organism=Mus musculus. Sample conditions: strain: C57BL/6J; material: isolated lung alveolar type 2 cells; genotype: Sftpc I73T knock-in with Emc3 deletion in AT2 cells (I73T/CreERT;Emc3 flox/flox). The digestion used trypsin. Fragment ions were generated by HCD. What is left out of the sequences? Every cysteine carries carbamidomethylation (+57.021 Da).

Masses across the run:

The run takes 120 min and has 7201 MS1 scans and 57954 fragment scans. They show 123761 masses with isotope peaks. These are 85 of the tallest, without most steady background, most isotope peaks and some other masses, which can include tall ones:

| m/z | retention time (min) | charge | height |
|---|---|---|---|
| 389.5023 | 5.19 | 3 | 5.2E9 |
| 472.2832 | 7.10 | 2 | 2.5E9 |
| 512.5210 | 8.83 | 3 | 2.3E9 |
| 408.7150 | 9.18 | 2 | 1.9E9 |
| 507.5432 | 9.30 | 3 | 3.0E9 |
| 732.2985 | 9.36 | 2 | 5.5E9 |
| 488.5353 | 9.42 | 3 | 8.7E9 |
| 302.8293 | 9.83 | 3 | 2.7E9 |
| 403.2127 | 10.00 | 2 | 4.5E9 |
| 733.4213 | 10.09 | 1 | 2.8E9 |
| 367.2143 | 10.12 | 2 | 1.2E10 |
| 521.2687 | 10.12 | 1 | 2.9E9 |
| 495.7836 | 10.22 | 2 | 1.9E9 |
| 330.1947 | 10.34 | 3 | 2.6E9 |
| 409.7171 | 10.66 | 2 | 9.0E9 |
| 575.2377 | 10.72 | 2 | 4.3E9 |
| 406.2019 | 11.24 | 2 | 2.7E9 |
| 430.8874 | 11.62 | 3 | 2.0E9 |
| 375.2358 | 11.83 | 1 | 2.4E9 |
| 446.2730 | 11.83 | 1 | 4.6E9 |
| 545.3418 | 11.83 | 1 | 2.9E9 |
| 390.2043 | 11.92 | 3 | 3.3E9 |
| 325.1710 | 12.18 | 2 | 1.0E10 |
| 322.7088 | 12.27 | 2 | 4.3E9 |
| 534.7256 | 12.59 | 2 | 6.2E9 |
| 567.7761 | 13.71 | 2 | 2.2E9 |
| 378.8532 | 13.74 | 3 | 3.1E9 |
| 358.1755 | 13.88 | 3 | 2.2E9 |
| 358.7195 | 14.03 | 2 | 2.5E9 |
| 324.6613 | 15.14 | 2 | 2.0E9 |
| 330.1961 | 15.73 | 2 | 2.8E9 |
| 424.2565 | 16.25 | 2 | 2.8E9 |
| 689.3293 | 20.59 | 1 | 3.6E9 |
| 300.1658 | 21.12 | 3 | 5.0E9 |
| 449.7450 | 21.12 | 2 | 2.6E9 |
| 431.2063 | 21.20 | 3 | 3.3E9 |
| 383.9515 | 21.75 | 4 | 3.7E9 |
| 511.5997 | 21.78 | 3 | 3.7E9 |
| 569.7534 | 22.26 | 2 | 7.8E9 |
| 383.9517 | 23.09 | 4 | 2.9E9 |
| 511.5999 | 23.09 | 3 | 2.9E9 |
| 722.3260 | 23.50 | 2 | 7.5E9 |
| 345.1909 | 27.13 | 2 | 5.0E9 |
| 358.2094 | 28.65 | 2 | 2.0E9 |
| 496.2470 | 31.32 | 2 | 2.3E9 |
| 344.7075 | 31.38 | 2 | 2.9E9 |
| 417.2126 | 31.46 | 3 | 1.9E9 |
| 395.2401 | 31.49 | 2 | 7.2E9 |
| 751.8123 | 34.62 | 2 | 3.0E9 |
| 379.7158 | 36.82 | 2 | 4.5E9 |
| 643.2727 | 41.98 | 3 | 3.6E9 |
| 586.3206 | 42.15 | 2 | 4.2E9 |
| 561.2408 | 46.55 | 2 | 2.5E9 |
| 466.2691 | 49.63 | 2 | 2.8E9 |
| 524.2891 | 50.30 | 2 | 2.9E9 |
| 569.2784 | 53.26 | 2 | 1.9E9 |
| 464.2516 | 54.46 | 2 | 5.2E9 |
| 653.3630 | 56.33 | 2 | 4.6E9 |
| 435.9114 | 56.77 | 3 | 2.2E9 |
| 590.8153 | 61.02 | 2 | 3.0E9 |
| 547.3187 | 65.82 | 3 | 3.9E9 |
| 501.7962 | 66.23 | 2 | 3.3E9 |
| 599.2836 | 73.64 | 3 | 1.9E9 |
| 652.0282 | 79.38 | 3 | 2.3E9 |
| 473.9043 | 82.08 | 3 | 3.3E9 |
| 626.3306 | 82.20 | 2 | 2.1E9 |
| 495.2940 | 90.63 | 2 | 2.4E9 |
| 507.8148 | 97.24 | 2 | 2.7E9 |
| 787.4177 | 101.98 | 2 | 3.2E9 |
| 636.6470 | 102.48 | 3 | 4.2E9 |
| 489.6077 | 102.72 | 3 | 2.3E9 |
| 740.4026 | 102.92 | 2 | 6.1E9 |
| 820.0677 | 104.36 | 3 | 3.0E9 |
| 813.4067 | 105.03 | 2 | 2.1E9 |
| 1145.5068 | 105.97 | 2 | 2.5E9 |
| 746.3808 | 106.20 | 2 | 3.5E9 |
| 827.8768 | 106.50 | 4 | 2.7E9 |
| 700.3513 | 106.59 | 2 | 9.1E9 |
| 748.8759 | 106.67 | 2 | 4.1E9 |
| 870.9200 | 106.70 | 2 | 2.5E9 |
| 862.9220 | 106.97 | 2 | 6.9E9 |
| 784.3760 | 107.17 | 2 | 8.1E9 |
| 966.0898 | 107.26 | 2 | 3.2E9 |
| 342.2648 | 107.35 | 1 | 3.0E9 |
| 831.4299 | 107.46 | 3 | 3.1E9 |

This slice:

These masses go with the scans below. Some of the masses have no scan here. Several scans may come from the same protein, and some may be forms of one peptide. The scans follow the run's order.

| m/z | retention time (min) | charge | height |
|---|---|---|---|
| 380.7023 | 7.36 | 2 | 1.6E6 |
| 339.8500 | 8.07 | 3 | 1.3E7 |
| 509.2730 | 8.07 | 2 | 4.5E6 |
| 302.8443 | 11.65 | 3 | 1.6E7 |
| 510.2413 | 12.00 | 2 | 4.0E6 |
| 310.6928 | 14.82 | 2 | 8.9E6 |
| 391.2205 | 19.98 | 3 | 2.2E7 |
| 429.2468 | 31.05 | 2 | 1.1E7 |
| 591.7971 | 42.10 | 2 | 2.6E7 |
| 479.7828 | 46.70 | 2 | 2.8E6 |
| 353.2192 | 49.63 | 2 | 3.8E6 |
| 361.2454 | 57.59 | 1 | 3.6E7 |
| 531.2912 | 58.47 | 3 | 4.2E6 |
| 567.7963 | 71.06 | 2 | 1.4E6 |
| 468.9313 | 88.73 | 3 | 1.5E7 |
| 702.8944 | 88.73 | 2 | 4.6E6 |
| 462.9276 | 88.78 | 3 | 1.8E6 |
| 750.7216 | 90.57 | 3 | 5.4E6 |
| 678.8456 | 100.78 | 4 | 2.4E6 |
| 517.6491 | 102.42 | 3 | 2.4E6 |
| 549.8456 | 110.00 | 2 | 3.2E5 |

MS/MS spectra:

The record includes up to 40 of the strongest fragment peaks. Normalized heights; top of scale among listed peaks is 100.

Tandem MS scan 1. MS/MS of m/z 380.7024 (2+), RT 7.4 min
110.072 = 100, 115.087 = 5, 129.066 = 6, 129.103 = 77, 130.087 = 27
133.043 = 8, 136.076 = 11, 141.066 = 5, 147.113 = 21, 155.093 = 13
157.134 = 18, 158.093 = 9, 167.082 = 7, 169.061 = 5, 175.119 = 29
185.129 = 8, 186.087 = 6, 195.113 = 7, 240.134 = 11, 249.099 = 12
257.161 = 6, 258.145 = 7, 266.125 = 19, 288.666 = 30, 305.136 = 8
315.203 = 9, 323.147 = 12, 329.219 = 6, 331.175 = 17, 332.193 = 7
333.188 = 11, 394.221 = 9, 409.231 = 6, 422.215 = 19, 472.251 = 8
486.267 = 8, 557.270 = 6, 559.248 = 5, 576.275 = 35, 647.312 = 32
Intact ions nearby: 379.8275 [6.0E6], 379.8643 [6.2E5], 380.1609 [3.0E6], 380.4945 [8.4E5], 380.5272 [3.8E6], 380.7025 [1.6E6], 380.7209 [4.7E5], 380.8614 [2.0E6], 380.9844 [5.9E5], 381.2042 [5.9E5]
Top hit: IANEASR 90%
Labelled peaks:
- y1, 175.119
- y3, 333.188
- y5, 576.275
- y6, 647.312
- b2, 185.129
- y1-NH3, 158.093
- y5-NH3, 559.248
- a2, 157.134

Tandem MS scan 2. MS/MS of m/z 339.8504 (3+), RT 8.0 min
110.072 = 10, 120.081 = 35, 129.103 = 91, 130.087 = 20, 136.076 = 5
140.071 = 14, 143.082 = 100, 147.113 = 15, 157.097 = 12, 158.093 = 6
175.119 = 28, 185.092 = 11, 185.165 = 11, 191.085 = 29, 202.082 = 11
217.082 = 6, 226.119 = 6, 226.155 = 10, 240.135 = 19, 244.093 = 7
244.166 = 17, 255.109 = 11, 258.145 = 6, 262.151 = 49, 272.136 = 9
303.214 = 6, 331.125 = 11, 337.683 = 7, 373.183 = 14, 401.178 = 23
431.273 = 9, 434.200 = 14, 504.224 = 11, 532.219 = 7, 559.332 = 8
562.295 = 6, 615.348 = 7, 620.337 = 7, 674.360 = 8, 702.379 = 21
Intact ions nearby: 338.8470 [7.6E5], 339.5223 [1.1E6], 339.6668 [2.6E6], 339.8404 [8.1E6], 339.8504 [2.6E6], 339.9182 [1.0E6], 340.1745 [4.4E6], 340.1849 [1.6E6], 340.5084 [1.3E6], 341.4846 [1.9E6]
Top hit: VLAGDKGDSR 90%; else ETLDQQKR 5%
More than one sequence is compatible with the scan.
Labelled peaks (first sequence):
- y1, 175.119
- y2, 262.151
- y4, 434.200
- y5, 562.295
- y1-NH3, 158.093
- a2, 185.165

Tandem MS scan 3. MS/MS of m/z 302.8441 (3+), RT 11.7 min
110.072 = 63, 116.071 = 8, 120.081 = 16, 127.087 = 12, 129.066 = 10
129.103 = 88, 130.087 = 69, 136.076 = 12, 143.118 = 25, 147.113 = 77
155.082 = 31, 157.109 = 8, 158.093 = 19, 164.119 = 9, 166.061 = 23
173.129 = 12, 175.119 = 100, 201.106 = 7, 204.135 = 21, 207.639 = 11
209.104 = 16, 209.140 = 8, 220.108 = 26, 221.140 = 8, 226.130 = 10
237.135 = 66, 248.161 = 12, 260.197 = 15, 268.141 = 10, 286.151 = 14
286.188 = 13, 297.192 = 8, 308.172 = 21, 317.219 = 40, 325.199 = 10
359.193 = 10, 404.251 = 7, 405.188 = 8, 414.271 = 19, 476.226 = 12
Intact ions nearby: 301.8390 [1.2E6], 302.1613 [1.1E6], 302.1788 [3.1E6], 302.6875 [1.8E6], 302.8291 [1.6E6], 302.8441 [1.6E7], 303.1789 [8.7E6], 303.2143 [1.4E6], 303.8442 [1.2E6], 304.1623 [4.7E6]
Top hit: VHAQGPGLK 99%
Labelled peaks:
- y1, 147.113
- y2, 260.197
- y3, 317.219
- y4, 414.271
- y4 2+, 207.639
- b2, 237.135
- b3, 308.172
- y1-H2O, 129.103
- y1-NH3, 130.087
- b5-NH3, 476.226
- a2, 209.140
- int GP-CO, 127.087
- int GP, 155.082
- int HA, 209.104
- H immonium, 110.072

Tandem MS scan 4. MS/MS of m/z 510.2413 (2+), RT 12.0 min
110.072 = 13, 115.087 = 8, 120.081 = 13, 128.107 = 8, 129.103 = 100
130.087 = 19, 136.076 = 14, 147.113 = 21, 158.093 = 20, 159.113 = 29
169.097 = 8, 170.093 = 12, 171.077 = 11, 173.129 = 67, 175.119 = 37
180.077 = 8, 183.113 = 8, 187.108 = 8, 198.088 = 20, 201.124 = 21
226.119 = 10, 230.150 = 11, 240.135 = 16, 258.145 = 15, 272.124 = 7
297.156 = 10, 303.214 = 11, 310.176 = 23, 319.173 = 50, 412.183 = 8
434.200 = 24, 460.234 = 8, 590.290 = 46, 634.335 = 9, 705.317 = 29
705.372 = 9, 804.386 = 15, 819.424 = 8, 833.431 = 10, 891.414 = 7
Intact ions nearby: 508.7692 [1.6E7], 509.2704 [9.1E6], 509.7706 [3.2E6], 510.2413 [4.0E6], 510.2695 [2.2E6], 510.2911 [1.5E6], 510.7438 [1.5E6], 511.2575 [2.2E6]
Top hit: QSVDGVDSGR 99%
Labelled peaks:
- y1, 175.119
- y3, 319.173
- y4, 434.200
- y6, 590.290
- y7, 705.317
- y8, 804.386
- y9, 891.414
- y1-NH3, 158.093
- b2-H2O, 198.088
- b3-H2O, 297.156
- b4-H2O, 412.183
- int VDG, 272.124

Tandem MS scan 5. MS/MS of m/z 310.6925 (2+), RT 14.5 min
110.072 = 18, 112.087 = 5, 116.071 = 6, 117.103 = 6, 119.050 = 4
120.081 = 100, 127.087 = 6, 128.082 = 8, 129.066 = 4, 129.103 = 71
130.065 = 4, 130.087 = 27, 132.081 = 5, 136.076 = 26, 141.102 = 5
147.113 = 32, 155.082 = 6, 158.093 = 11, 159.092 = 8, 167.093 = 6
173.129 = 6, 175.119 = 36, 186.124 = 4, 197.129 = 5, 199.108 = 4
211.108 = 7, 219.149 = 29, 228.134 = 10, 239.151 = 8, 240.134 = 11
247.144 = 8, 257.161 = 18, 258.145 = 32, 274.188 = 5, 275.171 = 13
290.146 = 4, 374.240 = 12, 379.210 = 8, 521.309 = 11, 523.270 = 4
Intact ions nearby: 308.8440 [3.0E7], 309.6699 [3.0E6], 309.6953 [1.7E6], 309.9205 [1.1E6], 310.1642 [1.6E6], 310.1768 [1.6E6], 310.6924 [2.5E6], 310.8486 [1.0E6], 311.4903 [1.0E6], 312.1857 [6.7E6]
Top hit: unknown

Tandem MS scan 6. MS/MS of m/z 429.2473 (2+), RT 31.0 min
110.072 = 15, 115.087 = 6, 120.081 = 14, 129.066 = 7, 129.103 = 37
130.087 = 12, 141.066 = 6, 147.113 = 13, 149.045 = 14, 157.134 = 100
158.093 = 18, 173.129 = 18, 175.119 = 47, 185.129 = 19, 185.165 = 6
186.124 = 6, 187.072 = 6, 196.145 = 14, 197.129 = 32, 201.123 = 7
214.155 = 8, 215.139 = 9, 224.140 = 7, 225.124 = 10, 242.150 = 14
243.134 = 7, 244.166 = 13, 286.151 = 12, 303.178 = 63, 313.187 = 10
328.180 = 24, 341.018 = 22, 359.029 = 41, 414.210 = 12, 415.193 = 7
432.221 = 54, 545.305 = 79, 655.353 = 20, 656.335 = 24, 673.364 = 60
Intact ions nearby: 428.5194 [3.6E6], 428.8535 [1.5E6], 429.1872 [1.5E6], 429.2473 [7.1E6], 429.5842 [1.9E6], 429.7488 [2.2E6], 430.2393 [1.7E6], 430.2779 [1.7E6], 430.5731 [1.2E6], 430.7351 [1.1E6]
Top hit: ALQLEGAR 99%
Labelled peaks:
- y1, 175.119
- y3, 303.178
- y4, 432.221
- y5, 545.305
- y6, 673.364
- b2, 185.129
- b3, 313.187
- y1-NH3, 158.093
- y3-NH3, 286.151
- y4-H2O, 414.210
- y4-NH3, 415.193
- y6-H2O, 655.353
- y6-NH3, 656.335
- y6-H2O 2+, 328.180
- a2, 157.134
- int GA, 129.066
- int EG, 187.072
- int LQ-CO, 214.155
- int LE-CO, 215.139
- int LE-H2O, 225.124
- int LQ, 242.150
- int LE, 243.134

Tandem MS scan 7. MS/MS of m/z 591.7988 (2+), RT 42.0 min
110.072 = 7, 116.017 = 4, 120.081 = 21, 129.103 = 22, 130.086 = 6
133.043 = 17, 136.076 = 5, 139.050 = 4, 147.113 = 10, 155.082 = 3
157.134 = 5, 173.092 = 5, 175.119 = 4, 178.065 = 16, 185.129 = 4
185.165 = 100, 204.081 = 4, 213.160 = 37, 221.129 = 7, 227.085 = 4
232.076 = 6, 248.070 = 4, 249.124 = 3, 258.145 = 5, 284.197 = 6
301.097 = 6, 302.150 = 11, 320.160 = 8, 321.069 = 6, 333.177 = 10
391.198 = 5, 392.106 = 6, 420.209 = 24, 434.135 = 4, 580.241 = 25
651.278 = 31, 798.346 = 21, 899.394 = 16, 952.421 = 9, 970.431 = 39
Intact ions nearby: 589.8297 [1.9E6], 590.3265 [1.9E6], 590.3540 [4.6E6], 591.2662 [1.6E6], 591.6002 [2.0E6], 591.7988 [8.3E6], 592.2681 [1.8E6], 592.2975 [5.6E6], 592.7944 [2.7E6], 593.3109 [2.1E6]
Top hit: VIATFACSGEK 99%
Labelled peaks:
- y1, 147.113
- y3, 333.177
- y4, 420.209
- y5, 580.241
- y6, 651.278
- y7, 798.346
- y8, 899.394
- y9, 970.431
- b2, 213.160
- b3, 284.197
- y1-H2O, 129.103
- y1-NH3, 130.086
- y2-H2O, 258.145
- y9-H2O, 952.421
- a2, 185.165
- int AT-H2O, 155.082
- int IA-CO, 157.134
- int AT, 173.092
- int IA, 185.129
- int AC-CO, 204.081
- int TF-CO, 221.129
- int AC, 232.076
- int CS, 248.070
- int TF, 249.124
- int ATF-H2O, 302.150
- int ATF, 320.160
- int ATFA, 391.198
- int CSGE, 434.135
- F immonium, 120.081
- C(cam) immonium, 133.043

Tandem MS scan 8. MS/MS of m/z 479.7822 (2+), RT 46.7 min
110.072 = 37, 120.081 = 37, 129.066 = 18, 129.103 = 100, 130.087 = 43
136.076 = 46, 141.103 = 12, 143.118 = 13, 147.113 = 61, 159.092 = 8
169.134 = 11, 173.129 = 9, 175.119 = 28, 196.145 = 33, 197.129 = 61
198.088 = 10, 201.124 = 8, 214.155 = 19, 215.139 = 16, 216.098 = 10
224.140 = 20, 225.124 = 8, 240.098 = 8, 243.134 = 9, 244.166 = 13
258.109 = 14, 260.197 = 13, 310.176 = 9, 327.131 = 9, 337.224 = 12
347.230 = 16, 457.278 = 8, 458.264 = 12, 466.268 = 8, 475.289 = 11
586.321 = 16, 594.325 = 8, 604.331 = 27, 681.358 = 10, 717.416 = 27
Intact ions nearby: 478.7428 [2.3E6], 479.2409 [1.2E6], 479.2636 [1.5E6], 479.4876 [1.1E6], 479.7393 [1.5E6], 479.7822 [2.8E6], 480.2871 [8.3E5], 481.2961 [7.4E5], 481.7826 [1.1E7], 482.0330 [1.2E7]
Top hit: QLLEQSLK 99%
Labelled peaks:
- y1, 147.113
- y2, 260.197
- y3, 347.230
- y4, 475.289
- y5, 604.331
- y6, 717.416
- y1-H2O, 129.103
- y1-NH3, 130.087
- y4-H2O, 457.278
- y4-NH3, 458.264
- y5-H2O, 586.321
- b2-H2O, 224.140
- b2-NH3, 225.124
- b3-H2O, 337.224
- b4-H2O, 466.268
- b5-H2O, 594.325
- b6-H2O, 681.358
- a2, 214.155

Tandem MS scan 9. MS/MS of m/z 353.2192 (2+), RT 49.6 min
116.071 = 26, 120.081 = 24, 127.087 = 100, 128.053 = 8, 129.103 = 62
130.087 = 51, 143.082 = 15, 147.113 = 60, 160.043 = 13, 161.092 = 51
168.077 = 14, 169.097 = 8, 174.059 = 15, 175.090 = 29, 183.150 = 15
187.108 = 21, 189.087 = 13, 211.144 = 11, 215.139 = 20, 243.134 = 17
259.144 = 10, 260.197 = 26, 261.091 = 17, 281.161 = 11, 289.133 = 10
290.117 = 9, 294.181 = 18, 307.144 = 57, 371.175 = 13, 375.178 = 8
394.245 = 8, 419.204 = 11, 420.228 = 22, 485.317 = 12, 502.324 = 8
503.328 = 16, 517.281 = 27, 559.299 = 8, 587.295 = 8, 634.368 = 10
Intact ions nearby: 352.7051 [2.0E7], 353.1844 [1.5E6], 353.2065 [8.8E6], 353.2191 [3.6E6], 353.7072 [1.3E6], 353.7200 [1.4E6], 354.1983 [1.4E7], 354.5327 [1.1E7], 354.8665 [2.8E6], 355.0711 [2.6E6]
Top hit: not identified

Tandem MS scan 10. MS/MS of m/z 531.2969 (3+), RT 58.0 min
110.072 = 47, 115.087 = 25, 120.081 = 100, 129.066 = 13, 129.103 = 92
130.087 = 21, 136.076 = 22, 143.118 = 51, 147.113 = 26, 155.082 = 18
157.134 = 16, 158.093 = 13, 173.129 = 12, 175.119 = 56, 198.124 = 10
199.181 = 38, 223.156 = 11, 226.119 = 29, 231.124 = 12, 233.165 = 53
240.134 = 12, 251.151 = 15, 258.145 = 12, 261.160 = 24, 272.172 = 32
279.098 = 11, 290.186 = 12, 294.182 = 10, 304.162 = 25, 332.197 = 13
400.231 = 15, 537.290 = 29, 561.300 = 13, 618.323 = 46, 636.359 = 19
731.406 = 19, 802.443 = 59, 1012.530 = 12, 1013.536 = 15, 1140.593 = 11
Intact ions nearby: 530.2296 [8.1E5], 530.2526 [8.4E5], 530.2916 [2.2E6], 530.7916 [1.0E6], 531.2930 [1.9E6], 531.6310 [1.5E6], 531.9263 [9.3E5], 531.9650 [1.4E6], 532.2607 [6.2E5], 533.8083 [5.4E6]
Top hit: LLPQQTFQVHQPR 99%
Labelled peaks:
- y1, 175.119
- y2, 272.172
- y3, 400.231
- y4, 537.290
- y5, 636.359
- y8, 1012.530
- y9, 1140.593
- y1-NH3, 158.093
- a2, 199.181
- H immonium, 110.072
- F immonium, 120.081

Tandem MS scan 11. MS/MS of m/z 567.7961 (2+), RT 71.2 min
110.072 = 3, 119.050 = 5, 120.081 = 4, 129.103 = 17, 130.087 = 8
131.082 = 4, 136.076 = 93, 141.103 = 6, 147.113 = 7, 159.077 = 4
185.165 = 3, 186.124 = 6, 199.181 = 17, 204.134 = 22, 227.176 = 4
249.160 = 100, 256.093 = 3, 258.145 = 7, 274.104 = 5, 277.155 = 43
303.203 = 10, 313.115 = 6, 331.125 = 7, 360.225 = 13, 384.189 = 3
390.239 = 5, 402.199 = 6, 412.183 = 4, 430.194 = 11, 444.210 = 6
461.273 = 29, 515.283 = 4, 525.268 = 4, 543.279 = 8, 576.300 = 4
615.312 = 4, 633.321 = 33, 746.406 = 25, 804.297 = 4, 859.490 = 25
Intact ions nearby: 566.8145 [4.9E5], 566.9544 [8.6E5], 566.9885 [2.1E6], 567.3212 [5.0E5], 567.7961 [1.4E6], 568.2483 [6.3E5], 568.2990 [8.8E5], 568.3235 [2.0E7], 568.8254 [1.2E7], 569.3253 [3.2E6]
Top hit: SENVKDKDAK via the M+1 peak 85%; else anything else 15%
Labelled peaks:
- y1, 147.113
- y4, 461.273
- y5, 576.300
- b3, 331.125
- b4, 430.194
- y1-H2O, 129.103
- y1-NH3, 130.087
- b3-H2O, 313.115
- b4-H2O, 412.183
- a4, 402.199

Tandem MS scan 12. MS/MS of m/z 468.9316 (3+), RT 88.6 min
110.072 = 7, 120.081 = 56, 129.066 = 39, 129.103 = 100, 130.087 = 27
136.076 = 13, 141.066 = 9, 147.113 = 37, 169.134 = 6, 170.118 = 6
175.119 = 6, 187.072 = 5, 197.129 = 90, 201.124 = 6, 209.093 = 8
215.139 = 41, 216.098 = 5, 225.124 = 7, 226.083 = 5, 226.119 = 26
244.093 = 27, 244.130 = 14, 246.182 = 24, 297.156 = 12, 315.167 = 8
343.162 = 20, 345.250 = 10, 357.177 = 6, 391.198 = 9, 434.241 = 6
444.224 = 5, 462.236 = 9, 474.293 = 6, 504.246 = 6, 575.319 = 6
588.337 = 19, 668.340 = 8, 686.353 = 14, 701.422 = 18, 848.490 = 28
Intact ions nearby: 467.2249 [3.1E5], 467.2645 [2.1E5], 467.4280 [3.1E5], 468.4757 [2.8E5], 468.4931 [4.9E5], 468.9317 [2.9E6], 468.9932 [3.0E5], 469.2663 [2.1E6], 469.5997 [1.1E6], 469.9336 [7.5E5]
Top hit: EIADKFINEVVK 99%
Labelled peaks:
- y1, 147.113
- y2, 246.182
- y3, 345.250
- y4, 474.293
- y5, 588.337
- y6, 701.422
- y7, 848.490
- y1-H2O, 129.103
- y1-NH3, 130.087
- b2-H2O, 225.124
- b6-H2O, 686.353
- a2, 215.139
- int ADK, 315.167
- int NEV, 343.162
- int INE, 357.177
- int DKF, 391.198
- int ADKF, 462.236
- int FINE, 504.246
- F immonium, 120.081

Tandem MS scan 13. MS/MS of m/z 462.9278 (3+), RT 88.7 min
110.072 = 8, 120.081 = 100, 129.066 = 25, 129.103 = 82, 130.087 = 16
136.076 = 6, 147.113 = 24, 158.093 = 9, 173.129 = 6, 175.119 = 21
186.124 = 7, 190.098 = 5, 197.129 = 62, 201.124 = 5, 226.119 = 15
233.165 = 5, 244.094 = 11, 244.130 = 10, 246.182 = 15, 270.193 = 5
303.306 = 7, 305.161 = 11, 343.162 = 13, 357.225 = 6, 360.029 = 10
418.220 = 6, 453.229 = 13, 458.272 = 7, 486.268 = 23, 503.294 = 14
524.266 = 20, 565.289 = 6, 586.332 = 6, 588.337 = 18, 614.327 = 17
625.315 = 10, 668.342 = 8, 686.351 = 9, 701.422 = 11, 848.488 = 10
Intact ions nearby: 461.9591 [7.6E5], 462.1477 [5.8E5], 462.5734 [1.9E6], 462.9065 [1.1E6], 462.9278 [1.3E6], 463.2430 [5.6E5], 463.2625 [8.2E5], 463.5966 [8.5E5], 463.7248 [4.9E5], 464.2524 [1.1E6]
Top hit: EIAD(-18.01)KFINEVVK 50%; else E(-18.01)IADKFINEVVK 40%; else anything else 10%
The peaks do not settle the modification site.
Labelled peaks (first sequence):
- y1, 147.113
- y2, 246.182
- y3 2+, 173.129
- y5, 588.337
- y6, 701.422
- y7, 848.488
- b6, 686.351
- y1-H2O, 129.103
- y1-NH3, 130.087
- b6-H2O, 668.342
- int NEV, 343.162
- int D(-18.01)KFI, 486.268
- F immonium, 120.081

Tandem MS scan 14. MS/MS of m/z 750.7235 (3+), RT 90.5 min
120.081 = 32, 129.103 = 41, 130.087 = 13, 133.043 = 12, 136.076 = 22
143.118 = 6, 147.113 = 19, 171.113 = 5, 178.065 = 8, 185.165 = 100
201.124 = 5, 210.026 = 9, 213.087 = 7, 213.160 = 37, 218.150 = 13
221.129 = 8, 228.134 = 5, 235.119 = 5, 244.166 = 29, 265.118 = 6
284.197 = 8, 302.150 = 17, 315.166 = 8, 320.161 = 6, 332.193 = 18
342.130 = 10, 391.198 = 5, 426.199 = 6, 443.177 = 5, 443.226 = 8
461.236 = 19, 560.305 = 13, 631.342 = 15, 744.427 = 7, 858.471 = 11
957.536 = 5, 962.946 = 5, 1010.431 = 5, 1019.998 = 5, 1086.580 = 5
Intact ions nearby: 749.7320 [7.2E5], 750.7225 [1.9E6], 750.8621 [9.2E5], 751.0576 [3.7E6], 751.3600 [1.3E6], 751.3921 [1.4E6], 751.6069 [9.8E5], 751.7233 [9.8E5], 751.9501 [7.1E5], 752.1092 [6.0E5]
Compared with scan 7, the neutral mass is about 1067.57 Da heavier. Shared peaks include scan 7's b2, b3 and y1.
Top hit: VIATFACSGEKEVNLAVENAK 99%
Labelled peaks:
- y1, 147.113
- y2, 218.150
- y3, 332.193
- y4, 461.236
- y5, 560.305
- y6, 631.342
- y7, 744.427
- y8, 858.471
- y9, 957.536
- y10, 1086.580
- b2, 213.160
- b3, 284.197
- y1-H2O, 129.103
- y1-NH3, 130.087
- y2-NH3, 201.124
- y3-NH3, 315.166
- y4-H2O, 443.226
- a2, 185.165
- int AV-CO, 143.118
- int AV, 171.113
- int NL, 228.134
- int ATF-H2O, 302.150
- int ATF, 320.161
- int ATFA, 391.198
- F immonium, 120.081
- C(cam) immonium, 133.043

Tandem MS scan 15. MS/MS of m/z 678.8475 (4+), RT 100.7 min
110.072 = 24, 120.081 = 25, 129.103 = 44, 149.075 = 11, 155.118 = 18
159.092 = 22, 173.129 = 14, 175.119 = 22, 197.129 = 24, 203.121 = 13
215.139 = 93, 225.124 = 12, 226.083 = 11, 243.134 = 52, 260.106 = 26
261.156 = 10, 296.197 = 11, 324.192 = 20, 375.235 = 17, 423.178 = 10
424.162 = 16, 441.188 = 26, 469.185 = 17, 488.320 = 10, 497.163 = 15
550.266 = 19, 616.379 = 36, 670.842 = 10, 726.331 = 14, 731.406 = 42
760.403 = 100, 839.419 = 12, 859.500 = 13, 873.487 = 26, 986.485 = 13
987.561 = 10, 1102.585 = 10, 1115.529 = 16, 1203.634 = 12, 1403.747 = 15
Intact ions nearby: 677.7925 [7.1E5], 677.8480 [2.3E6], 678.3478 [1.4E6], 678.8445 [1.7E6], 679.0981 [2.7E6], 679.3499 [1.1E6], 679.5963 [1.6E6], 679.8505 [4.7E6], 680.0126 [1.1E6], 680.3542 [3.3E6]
Top hit: ELVMQVDDEHLSLTDQKDQLSLR 99%
Labelled peaks:
- y1, 175.119
- y3, 375.235
- y4, 488.320
- y5, 616.379
- y6, 731.406
- y7, 859.500
- y8, 987.561
- y9, 1102.585
- y10, 1203.634
- y12, 1403.747
- b2, 243.134
- b2-H2O, 225.124
- b3-H2O, 324.192
- a2, 215.139
- int MQ, 260.106
- int DDEH, 497.163
- H immonium, 110.072

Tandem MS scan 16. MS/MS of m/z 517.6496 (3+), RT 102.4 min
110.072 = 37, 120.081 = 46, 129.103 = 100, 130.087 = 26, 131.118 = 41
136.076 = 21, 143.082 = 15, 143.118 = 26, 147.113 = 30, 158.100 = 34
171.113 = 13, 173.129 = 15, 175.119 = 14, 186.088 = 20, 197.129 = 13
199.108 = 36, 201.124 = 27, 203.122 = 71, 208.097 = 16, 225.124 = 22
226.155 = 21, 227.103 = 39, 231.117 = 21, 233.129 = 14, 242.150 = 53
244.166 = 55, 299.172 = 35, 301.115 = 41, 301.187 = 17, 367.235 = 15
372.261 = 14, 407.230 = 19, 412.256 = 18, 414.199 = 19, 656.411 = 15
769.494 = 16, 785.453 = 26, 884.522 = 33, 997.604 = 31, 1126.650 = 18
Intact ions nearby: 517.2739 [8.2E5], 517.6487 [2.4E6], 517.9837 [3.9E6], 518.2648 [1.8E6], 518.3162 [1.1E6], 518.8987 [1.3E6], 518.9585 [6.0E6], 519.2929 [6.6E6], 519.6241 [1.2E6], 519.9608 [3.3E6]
Top hit: LQGILQLGQDLKPK 99%
Labelled peaks:
- y1, 147.113
- y2, 244.166
- y3, 372.261
- y7, 785.453
- b2, 242.150
- b3, 299.172
- b4, 412.256
- y1-H2O, 129.103
- y1-NH3, 130.087
- y2-H2O, 226.155
- b2-NH3, 225.124
- int GQD, 301.115
- int LGQD, 414.199

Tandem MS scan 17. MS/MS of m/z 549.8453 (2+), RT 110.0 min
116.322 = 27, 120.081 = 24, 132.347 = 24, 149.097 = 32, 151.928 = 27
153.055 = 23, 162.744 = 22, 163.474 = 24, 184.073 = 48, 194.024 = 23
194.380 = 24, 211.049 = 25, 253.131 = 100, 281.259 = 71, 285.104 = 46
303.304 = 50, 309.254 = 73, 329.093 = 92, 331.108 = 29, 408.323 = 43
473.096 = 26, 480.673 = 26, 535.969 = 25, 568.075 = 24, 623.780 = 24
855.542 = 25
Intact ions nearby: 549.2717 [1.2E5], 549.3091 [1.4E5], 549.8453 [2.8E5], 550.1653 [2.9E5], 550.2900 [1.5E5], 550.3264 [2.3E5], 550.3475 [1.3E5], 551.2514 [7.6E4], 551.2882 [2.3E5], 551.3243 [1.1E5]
Top hit: no peptide assigned

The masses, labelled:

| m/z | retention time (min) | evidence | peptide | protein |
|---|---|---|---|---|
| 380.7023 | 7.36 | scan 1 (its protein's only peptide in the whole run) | IANEASR | H2bc21 (rests on one peptide) |
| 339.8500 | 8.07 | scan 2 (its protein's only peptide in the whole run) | VLAGDKGDSR | Traf3ip1 (rests on one peptide) |
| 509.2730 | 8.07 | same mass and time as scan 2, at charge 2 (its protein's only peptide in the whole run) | VLAGDKGDSR | Traf3ip1 (rests on one peptide) |
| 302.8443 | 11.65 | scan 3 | VHAQGPGLK | Flnb |
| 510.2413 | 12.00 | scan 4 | QSVDGVDSGR | Eloa |
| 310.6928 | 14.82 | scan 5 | no label | - |
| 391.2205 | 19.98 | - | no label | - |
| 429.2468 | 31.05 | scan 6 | ALQLEGAR | Hip1r |
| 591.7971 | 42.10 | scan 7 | VIATFACSGEK | Aldh9a1 |
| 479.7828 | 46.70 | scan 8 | QLLEQSLK | Cgnl1 |
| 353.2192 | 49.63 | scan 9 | no label | - |
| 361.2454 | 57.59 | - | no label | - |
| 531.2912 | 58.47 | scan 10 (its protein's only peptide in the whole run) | LLPQQTFQVHQPR | Pacrg (rests on one peptide) |
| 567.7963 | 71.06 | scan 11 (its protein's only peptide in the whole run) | SENVKDKDAK via the M+1 peak | Traf3ip1 (rests on one peptide) |
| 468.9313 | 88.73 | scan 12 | EIADKFINEVVK | Aldh9a1 |
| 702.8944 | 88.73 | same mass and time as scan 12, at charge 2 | EIADKFINEVVK | Aldh9a1 |
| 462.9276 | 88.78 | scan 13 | EIAD(-18.01)KFINEVVK (site uncertain) | Aldh9a1 |
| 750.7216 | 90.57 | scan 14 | VIATFACSGEKEVNLAVENAK | Aldh9a1 |
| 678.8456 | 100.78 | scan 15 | ELVMQVDDEHLSLTDQKDQLSLR | Cgnl1 |
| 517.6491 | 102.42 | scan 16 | LQGILQLGQDLKPK | Hip1r |
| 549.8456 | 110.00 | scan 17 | no label | - |

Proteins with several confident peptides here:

- Scans 2 and 11: 2 peptides of TRAF3-interacting protein 1 (Traf3ip1, Q149C2). These scans cover residues 60-69 and 128-137 of its 625 residues.
- Scans 6 and 16: 2 peptides of Huntingtin-interacting protein 1-related protein (Hip1r, Q9JKY5). These scans cover residues 421-428 and 757-770 of its 1068 residues.
- Scans 7, 12, 13 and 14: 3 peptides of 4-trimethylaminobutyraldehyde dehydrogenase (Aldh9a1, Q9JLJ2). These scans cover residues 39-59 and 299-310 of its 494 residues.
- Scans 8 and 15: 2 peptides of Cingulin-like protein 1 (Cgnl1, Q6AW69). These scans cover residues 1032-1039 and 1181-1203 of its 1297 residues.